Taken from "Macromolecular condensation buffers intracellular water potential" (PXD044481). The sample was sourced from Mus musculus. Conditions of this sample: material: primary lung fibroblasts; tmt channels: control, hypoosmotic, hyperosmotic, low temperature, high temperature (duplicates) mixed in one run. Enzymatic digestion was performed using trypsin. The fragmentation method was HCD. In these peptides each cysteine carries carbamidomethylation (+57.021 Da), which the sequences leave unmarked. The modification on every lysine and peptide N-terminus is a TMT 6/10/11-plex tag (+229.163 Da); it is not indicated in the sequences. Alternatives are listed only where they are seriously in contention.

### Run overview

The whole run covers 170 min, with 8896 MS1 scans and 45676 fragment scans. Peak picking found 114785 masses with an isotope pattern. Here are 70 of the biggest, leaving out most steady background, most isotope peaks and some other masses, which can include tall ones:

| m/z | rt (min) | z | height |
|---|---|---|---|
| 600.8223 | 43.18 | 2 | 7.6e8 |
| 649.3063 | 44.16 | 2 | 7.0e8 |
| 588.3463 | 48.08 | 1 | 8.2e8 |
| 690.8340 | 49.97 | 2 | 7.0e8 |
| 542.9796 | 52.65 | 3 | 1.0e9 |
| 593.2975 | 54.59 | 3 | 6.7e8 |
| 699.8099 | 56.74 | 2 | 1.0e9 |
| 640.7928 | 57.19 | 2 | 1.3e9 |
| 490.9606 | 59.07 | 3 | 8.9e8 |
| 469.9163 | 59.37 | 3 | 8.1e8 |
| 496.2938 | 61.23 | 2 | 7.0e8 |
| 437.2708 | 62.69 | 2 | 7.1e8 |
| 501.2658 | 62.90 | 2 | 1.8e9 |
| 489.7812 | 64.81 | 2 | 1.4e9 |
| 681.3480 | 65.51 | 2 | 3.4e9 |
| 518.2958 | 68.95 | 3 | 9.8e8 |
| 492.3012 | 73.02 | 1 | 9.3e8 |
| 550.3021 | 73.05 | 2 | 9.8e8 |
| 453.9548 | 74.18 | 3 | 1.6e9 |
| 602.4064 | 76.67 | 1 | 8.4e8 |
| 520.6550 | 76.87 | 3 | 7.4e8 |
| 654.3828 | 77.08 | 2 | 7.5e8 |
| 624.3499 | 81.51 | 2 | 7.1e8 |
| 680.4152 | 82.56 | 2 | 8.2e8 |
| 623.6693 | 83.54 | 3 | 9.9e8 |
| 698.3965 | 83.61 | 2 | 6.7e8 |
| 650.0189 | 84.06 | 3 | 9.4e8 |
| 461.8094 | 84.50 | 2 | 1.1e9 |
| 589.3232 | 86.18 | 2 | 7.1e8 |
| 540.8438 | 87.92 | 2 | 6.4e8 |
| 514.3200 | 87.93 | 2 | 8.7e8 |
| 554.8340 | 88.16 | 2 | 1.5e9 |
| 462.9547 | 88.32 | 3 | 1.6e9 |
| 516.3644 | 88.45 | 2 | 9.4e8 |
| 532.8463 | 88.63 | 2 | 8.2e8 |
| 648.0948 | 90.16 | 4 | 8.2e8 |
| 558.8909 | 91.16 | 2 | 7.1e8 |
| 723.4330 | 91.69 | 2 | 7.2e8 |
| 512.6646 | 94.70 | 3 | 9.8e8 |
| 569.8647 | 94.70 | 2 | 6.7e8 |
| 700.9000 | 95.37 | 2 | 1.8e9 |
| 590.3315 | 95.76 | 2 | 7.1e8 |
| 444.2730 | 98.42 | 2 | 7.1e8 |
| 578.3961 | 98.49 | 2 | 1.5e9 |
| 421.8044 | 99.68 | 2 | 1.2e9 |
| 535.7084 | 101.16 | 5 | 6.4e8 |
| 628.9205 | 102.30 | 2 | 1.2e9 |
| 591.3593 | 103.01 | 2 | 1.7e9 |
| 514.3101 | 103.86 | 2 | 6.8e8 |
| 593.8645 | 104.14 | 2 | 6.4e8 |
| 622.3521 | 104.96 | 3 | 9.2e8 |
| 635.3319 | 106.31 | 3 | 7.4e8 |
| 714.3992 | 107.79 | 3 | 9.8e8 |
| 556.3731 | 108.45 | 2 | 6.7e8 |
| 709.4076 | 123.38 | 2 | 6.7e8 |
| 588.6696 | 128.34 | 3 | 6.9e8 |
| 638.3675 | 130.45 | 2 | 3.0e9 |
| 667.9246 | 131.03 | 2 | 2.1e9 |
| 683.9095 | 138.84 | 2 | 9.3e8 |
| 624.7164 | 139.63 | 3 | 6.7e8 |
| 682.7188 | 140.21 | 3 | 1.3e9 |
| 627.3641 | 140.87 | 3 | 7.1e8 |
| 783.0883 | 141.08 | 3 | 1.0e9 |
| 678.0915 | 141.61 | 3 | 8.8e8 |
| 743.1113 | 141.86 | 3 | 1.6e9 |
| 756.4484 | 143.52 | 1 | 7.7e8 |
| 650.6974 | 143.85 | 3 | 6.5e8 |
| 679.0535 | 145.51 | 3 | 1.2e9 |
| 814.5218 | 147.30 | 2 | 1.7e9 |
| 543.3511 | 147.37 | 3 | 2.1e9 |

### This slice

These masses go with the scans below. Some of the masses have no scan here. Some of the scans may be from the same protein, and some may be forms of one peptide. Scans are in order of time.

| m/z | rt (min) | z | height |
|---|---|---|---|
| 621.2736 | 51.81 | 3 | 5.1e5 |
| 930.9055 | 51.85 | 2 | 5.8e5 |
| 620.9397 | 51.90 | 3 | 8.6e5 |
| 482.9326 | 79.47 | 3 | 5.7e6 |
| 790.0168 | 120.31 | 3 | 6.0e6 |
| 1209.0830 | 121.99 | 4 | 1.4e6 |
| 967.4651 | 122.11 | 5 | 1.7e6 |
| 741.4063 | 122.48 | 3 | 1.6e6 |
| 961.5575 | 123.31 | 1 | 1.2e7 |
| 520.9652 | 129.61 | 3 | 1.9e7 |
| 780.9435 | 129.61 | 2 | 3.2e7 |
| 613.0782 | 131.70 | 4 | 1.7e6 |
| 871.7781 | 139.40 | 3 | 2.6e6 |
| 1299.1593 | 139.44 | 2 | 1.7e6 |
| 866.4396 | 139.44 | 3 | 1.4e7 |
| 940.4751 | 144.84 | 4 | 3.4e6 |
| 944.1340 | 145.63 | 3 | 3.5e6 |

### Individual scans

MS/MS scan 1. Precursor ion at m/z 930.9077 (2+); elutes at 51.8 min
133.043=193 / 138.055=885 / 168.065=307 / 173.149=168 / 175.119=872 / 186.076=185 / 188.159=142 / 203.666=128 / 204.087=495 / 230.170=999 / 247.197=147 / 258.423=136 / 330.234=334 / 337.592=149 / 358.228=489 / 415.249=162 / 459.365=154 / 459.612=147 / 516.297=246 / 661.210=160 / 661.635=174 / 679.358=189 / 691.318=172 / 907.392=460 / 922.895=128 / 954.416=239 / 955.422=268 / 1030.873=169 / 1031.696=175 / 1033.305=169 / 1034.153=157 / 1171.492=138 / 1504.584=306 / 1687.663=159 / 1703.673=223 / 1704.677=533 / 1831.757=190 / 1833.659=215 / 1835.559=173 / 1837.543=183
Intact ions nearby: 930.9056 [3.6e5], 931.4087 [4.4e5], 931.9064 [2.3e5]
Candidate: QGTYCDSENCLER (99%)
What each peak is: 175.119: y1, 691.318: y5, 907.392: y7, 358.228: b1, 415.249: b2, 516.297: b3, 679.358: b4, 954.416: b6, 330.234: a1, 133.043: Imm-C(cam), 230.170: intact tag, 955.422: b6+i

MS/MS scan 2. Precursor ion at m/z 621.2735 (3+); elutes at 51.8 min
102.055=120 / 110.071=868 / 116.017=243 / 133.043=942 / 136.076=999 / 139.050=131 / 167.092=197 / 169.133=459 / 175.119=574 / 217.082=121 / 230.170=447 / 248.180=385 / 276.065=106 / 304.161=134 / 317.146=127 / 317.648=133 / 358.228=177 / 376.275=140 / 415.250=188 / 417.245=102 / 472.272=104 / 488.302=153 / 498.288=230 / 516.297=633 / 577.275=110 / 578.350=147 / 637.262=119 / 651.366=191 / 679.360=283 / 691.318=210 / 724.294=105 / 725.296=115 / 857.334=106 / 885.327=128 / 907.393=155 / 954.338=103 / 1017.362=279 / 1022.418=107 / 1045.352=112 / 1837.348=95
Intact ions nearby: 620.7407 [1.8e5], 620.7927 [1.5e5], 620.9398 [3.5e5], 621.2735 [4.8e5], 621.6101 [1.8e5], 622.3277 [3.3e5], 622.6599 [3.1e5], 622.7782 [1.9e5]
Candidate: QGTYCDSENCLER selected as M+1 (99%)
What each peak is: 175.119: y1, 304.161: y2, 417.245: y3, 577.275: y4, 691.318: y5, 907.393: y7, 1022.418: y8, 358.228: b1, 415.250: b2, 516.297: b3, 679.360: b4, 498.288: b3-H2O, 488.302: a3, 651.366: a4, 217.082: SE internal, 276.065: CD internal, 102.055: Imm-E, 133.043: Imm-C(cam), 136.076: Imm-Y, 230.170: intact tag

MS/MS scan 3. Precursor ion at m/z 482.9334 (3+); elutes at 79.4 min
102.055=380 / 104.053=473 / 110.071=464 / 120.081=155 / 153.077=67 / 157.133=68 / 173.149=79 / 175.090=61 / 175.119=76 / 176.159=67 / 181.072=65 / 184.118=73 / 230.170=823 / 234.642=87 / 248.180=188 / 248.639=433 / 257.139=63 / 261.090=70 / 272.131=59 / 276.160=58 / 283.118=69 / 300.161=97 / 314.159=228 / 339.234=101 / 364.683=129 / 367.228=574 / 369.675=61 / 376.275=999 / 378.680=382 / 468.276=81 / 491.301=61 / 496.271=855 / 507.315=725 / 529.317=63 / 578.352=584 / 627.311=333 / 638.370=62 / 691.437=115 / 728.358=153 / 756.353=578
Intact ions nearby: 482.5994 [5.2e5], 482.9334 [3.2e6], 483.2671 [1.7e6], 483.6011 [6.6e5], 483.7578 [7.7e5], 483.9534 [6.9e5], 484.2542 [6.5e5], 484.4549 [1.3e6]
Candidate: HEMELAMK (99%)
What each peak is: 376.275: y1, 507.315: y2, 578.352: y3, 691.437: y4, 367.228: b1, 184.118: b1^2, 496.271: b2, 248.639: b2^2, 627.311: b3, 314.159: b3^2, 756.353: b4, 378.680: b4^2, 369.675: b4-H2O^2, 339.234: a1, 468.276: a2, 728.358: a4, 261.090: EM internal, 102.055: Imm-E, 104.053: Imm-M, 110.071: Imm-H, 230.170: intact tag

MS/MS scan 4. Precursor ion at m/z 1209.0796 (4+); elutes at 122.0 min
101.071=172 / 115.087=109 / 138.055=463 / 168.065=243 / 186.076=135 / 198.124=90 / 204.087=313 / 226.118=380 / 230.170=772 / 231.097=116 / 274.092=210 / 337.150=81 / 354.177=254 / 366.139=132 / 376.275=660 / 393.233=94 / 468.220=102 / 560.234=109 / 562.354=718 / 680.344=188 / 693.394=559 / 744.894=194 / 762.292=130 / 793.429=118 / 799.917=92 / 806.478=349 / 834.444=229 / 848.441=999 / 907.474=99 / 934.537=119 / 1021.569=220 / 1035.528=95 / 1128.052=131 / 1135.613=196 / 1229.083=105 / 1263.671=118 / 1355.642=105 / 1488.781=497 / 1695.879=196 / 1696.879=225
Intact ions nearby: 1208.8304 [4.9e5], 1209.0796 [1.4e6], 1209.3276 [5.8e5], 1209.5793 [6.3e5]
Candidate: YGTELNQGDMKPPSYDSDEGNETEVQPQQNSQLMWK selected as M+2 (50%) or YGTELNQGDMKPPSYDSDEGN(deam)ETEVQPQQNSQLMWK selected as M+1 (30%) or YGTELNQGDMKPPSYDSDEGNETEVQ(deam)PQQNSQLMWK selected as M+1 (5%)
The 1 Da shift has two readings: isotope or deamidation.
What each peak is (top candidate): 376.275: y1, 562.354: y2, 693.394: y3, 806.478: y4, 934.537: y5, 1021.569: y6, 1135.613: y7, 1263.671: y8, 1488.781: y10, 744.894: y10^2, 393.233: b1, 680.344: b4, 793.429: b5, 907.474: b6, 1035.528: b7, 1695.879: b11, 848.441: b11^2, 1128.052: b16^2, 1229.083: b18^2, 799.917: y11-H2O^2, 198.124: QP-CO internal, 226.118: QP internal, 231.097: TE internal, 354.177: QPQ internal, 468.220: PQQN internal, 560.234: PPSYD internal, 101.071: Imm-Q, 230.170: intact tag, 1696.879: b11+i

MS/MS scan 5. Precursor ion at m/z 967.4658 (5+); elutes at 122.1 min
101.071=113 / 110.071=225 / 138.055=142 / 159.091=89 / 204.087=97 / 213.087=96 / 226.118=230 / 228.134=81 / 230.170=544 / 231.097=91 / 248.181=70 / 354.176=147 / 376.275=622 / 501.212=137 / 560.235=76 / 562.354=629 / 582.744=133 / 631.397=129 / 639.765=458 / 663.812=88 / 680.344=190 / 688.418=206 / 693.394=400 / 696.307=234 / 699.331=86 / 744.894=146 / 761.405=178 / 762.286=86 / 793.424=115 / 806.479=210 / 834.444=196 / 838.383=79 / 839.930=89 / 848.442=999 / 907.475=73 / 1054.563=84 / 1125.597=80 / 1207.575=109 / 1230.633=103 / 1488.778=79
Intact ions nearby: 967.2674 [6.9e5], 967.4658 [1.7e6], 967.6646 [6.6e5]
Candidate: YGTELNQGDMKPPSYDSDEGNETEVQPQQNSQLMWK selected as M+2 (70%) or YGTELNQGDMKPPSYDSDEGN(deam)ETEVQPQQNSQLMWK selected as M+1 (15%)
The 1 Da shift has two readings: isotope or deamidation.
What each peak is (top candidate): 376.275: y1, 562.354: y2, 693.394: y3, 806.479: y4, 1488.778: y10, 744.894: y10^2, 680.344: b4, 793.424: b5, 907.475: b6, 1207.575: b9, 848.442: b11^2, 839.930: b11-NH3^2, 213.087: TE-H2O internal, 226.118: QP internal, 228.134: LN internal, 231.097: TE internal, 354.176: QPQ internal, 560.235: PPSYD internal, 101.071: Imm-Q, 159.091: Imm-W, 230.170: intact tag

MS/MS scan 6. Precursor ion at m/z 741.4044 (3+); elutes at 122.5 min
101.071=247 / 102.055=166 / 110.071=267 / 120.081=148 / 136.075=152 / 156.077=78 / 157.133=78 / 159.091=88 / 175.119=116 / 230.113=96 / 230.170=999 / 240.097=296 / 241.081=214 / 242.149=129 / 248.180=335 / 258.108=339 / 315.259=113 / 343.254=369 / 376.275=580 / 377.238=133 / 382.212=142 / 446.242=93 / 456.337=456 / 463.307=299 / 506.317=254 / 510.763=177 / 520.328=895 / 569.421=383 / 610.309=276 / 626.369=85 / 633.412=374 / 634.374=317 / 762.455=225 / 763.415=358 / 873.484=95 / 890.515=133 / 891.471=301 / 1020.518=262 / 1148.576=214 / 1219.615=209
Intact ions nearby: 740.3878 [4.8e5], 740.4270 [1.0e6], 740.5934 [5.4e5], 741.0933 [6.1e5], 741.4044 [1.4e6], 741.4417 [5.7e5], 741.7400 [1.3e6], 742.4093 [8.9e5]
Candidate: IYQEQEQALQELGSK (99%)
What each peak is: 376.275: y1, 463.307: y2, 520.328: y3, 633.412: y4, 762.455: y5, 890.515: y6, 343.254: b1, 506.317: b2, 634.374: b3, 763.415: b4, 891.471: b5, 1020.518: b6, 1148.576: b7, 1219.615: b8, 315.259: a1, 230.113: QE-CO internal, 240.097: QE-H2O internal, 242.149: LQ internal, 258.108: QE internal, 101.071: Imm-Q, 102.055: Imm-E, 136.075: Imm-Y, 230.170: intact tag

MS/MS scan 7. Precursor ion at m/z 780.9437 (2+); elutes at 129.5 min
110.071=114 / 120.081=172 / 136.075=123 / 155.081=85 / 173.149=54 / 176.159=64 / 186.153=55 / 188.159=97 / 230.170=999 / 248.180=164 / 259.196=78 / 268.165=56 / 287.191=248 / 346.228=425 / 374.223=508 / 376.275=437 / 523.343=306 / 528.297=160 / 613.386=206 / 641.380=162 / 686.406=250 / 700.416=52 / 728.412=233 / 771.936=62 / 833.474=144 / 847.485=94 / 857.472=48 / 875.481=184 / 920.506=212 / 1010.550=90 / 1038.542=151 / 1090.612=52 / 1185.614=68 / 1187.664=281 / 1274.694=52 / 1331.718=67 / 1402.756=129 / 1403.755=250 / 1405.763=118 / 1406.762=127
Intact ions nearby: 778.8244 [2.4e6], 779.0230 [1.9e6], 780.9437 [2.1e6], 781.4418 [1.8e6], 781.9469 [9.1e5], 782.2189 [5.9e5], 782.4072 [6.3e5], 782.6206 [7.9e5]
Candidate: GSPGLSFYFK (99%)
What each peak is: 376.275: y1, 523.343: y2, 686.406: y3, 833.474: y4, 920.506: y5, 1090.612: y7, 1187.664: y8, 1274.694: y9, 287.191: b1, 374.223: b2, 528.297: b4, 641.380: b5, 728.412: b6, 875.481: b7, 1038.542: b8, 1185.614: b9, 857.472: b7-H2O, 259.196: a1, 346.228: a2, 613.386: a5, 700.416: a6, 847.485: a7, 1010.550: a8, 771.936: precursor-H2O^2, 155.081: PG internal, 268.165: PGL internal, 120.081: Imm-F, 136.075: Imm-Y, 230.170: intact tag

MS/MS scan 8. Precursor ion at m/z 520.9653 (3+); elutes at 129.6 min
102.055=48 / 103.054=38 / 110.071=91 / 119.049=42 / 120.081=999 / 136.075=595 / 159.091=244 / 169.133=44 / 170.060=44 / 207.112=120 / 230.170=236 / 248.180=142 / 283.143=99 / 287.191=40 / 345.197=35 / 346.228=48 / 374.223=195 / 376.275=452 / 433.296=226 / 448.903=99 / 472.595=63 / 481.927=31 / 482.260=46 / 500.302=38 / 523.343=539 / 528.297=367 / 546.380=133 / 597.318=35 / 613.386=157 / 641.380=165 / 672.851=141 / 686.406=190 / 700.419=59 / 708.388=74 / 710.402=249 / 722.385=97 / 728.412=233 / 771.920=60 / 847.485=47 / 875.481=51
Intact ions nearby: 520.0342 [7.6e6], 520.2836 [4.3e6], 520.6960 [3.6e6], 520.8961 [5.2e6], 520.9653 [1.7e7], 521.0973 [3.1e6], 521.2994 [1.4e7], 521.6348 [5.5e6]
Same neutral mass as scan 7, in a different charge state and at about the same time. The peaks in common include scan 7's b2, b4, b5, b6, b7, y1, y2 and y3.
Candidate: GSPGLSFYFK (99%)
What each peak is: 376.275: y1, 523.343: y2, 686.406: y3, 287.191: b1, 374.223: b2, 528.297: b4, 641.380: b5, 728.412: b6, 875.481: b7, 710.402: b6-H2O, 346.228: a2, 500.302: a4, 613.386: a5, 700.419: a6, 847.485: a7, 120.081: Imm-F, 136.075: Imm-Y, 230.170: intact tag

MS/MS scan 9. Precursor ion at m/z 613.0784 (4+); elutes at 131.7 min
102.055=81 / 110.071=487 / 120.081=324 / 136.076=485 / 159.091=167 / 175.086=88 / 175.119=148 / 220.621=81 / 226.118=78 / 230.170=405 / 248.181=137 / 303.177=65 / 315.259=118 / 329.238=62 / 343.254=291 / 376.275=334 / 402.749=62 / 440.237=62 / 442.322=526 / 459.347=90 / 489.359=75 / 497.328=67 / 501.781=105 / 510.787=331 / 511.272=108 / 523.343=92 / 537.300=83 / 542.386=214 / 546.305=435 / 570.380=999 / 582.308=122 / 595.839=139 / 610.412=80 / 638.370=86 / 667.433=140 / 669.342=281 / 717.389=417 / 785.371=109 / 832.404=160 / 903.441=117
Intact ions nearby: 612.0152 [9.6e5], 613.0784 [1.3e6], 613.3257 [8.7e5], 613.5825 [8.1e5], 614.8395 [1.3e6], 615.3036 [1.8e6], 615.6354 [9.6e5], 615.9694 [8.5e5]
Candidate: GPLLGHTDAVWGLAYSAAHQR (99%)
What each peak is: 175.119: y1, 303.177: y2, 440.237: y3, 220.621: y3^2, 511.272: y4, 582.308: y5, 669.342: y6, 832.404: y7, 903.441: y8, 497.328: b3, 610.412: b4, 667.433: b5, 402.749: b6^2, 510.787: b8^2, 546.305: b9^2, 595.839: b10^2, 717.389: b12^2, 501.781: b8-H2O^2, 537.300: b9-H2O^2, 110.071: Imm-H, 136.076: Imm-Y, 159.091: Imm-W, 230.170: intact tag

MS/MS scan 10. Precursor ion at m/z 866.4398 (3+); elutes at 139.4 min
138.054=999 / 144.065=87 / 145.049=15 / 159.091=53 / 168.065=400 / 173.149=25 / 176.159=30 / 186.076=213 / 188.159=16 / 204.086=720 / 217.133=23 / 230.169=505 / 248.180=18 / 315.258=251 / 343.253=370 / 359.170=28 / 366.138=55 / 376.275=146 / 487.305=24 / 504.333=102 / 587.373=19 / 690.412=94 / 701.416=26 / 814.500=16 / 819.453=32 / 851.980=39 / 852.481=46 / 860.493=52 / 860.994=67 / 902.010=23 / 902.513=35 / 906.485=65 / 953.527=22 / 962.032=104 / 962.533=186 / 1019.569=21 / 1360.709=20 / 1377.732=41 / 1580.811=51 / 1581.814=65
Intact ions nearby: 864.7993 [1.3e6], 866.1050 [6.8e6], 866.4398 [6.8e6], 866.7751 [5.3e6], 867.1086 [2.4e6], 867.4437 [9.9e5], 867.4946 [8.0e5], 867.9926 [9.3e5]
Candidate: IPFNLSEWQK plus an N-glycan near 876 Da; its composition is open, taking the precursor as the M+1 isotope peak (90%)
What each peak is: 376.275: y1, 504.333: y2, 690.412: y3, 819.453: y4, 906.485: y5, 1019.569: y6, 1377.732: y9, 343.253: b1, 587.373: b3, 701.416: b4, 814.500: b5, 487.305: y2-NH3, 1360.709: y9-NH3, 315.258: a1, 138.054: ox HexNAc fragment, 144.065: ox HexNAc fragment, 168.065: ox HexNAc-2H2O, 186.076: ox HexNAc-H2O, 204.086: ox HexNAc, 366.138: ox HexHexNAc, 860.493: Y0^2, 962.032: Y1^2, 359.170: PFN internal, 159.091: Imm-W, 230.169: intact tag, 860.994: Y0^2+i, 962.533: Y1^2+i

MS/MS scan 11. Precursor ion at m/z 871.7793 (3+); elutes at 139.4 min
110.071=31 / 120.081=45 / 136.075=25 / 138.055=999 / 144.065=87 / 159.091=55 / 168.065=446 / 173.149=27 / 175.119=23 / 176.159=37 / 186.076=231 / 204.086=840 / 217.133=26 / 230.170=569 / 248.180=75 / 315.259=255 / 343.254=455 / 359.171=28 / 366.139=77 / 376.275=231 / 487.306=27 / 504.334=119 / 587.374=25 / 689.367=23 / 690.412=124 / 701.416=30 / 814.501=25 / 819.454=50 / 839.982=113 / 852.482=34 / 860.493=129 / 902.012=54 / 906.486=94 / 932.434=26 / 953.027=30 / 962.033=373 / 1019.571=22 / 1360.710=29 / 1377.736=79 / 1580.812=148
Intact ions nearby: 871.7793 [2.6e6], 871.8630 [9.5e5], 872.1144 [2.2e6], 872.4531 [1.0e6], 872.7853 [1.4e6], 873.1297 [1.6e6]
Candidate: IPFNLSEWQK carrying about 892 Da of N-glycan of unsettled composition, taking the precursor as the M+1 isotope peak (90%)
What each peak is: 376.275: y1, 504.334: y2, 690.412: y3, 819.454: y4, 906.486: y5, 1019.571: y6, 1377.736: y9, 689.367: y9^2, 343.254: b1, 587.374: b3, 701.416: b4, 814.501: b5, 487.306: y2-NH3, 1360.710: y9-NH3, 315.259: a1, 138.055: ox HexNAc fragment, 144.065: ox HexNAc fragment, 168.065: ox HexNAc-2H2O, 186.076: ox HexNAc-H2O, 204.086: ox HexNAc, 366.139: ox HexHexNAc, 860.493: Y0^2, 962.033: Y1^2, 359.171: PFN internal, 120.081: Imm-F, 159.091: Imm-W, 230.170: intact tag

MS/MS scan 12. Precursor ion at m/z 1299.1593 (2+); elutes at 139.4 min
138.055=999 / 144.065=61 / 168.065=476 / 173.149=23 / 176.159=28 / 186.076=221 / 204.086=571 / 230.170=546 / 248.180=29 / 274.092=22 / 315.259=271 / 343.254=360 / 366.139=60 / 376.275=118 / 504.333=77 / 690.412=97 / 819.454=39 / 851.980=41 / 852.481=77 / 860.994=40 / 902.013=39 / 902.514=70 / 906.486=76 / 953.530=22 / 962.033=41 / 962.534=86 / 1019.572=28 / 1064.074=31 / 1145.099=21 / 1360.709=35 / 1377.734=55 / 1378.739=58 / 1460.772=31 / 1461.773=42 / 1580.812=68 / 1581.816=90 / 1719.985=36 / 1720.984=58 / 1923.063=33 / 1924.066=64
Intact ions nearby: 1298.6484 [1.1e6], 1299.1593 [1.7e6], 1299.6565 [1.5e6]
Candidate: IPFNLSEWQK, glycosylated (about 876 Da of glycan, composition uncertain), taking the precursor as the M+1 isotope peak (90%)
What each peak is: 376.275: y1, 504.333: y2, 690.412: y3, 819.454: y4, 906.486: y5, 1019.572: y6, 1377.734: y9, 343.254: b1, 1360.709: y9-NH3, 315.259: a1, 138.055: ox HexNAc fragment, 144.065: ox HexNAc fragment, 168.065: ox HexNAc-2H2O, 186.076: ox HexNAc-H2O, 204.086: ox HexNAc, 366.139: ox HexHexNAc, 962.033: Y1^2, 1719.985: Y0, 1923.063: Y1, 230.170: intact tag, 962.534: Y1^2+i, 1378.739: y9+i, 1720.984: Y0+i, 1924.066: Y1+i

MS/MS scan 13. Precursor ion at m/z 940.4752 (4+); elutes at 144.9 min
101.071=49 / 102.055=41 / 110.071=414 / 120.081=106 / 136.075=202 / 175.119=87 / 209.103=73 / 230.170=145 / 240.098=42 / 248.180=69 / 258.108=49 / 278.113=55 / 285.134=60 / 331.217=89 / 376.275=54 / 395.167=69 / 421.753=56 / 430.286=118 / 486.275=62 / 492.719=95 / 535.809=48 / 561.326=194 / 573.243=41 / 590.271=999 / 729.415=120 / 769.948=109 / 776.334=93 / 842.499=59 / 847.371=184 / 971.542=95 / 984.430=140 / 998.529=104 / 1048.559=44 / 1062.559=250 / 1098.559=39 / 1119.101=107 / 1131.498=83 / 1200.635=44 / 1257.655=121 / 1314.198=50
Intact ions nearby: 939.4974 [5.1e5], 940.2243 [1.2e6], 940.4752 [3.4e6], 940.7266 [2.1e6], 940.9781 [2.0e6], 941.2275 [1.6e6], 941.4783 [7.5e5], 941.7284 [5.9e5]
Candidate: unknown

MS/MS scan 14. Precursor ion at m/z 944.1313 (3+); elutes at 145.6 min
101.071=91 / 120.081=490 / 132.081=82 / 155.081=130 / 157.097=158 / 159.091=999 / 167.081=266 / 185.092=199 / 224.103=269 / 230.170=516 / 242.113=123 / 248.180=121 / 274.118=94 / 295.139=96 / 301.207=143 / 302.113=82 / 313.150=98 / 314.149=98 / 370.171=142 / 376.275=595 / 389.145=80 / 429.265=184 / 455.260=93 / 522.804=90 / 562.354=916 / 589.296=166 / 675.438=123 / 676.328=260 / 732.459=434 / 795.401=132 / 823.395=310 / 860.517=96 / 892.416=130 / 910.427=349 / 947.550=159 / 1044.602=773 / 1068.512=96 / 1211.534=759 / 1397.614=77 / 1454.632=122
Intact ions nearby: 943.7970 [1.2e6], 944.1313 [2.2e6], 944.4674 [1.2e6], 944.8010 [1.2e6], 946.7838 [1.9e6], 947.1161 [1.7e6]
Candidate: AQCSFSWDWGPSFPSQGIWK selected as M+1 (99%)
What each peak is: 376.275: y1, 562.354: y2, 675.438: y3, 732.459: y4, 860.517: y5, 947.550: y6, 1044.602: y7, 522.804: y7^2, 301.207: b1, 429.265: b2, 589.296: b3, 676.328: b4, 823.395: b5, 910.427: b6, 1211.534: b8, 1397.614: b9, 1454.632: b10, 892.416: b6-H2O, 795.401: a5, 155.081: GP internal, 157.097: PS-CO internal, 167.081: PS-H2O internal, 185.092: PS internal, 224.103: GPS-H2O internal, 242.113: GPS internal, 274.118: SW internal, 295.139: PSQ-H2O internal, 302.113: WD internal, 313.150: PSQ internal, 370.171: PSQG internal, 389.145: SWD internal, 101.071: Imm-Q, 120.081: Imm-F, 159.091: Imm-W, 230.170: intact tag

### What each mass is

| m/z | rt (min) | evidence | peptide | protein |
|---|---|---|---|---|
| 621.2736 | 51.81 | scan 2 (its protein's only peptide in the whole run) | QGTYCDSENCLER selected as M+1 | Tnfrsf26 (rests on one peptide) |
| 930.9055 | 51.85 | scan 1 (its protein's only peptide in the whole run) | QGTYCDSENCLER | Tnfrsf26 (rests on one peptide) |
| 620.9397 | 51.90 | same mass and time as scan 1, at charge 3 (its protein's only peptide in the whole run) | QGTYCDSENCLER | Tnfrsf26 (rests on one peptide) |
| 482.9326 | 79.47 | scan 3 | HEMELAMK | Rufy2 |
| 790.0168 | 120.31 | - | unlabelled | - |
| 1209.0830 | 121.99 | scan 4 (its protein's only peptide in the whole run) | YGTELNQGDMKPPSYDSDEGNETEVQPQQNSQLMWK selected as M+2 (uncertain) | Strn (rests on one peptide) |
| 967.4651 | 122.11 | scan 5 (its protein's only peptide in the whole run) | YGTELNQGDMKPPSYDSDEGNETEVQPQQNSQLMWK selected as M+2 (uncertain) | Strn (rests on one peptide) |
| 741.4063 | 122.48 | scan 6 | IYQEQEQALQELGSK | Rufy2 |
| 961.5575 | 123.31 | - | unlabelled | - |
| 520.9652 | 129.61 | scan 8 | GSPGLSFYFK | Manba |
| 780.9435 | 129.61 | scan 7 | GSPGLSFYFK | Manba |
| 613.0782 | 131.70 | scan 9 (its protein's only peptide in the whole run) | GPLLGHTDAVWGLAYSAAHQR | Strn (rests on one peptide) |
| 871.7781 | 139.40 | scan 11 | IPFNLSEWQK carrying about 892 Da of N-glycan of unsettled composition, taking the precursor as the M+1 isotope peak | Manba |
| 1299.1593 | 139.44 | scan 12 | IPFNLSEWQK with an N-glycan of about 876 Da, composition not settled, taking the precursor as the M+1 isotope peak | Manba |
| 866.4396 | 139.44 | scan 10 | IPFNLSEWQK, glycosylated (about 876 Da of glycan, composition uncertain), taking the precursor as the M+1 isotope peak | Manba |
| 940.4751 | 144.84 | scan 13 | unlabelled | - |
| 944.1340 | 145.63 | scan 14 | AQCSFSWDWGPSFPSQGIWK selected as M+1 | Manba |

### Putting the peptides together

- Scans 3 and 6: 2 peptides of RUN and FYVE domain-containing protein 2 (Rufy2, Q8R4C2). These scans cover residues 327-334 and 500-514 of its 606 residues.
- Scans 4, 5 and 9: 2 peptides of Striatin (Strn, O55106). These scans cover residues 121-156 and 563-583 of its 780 residues.
- Scans 7, 8, 10, 11, 12 and 14: 3 peptides of Beta-mannosidase (Manba, Q8K2I4). These scans cover residues 86-95, 184-203 and 335-344 of its 879 residues.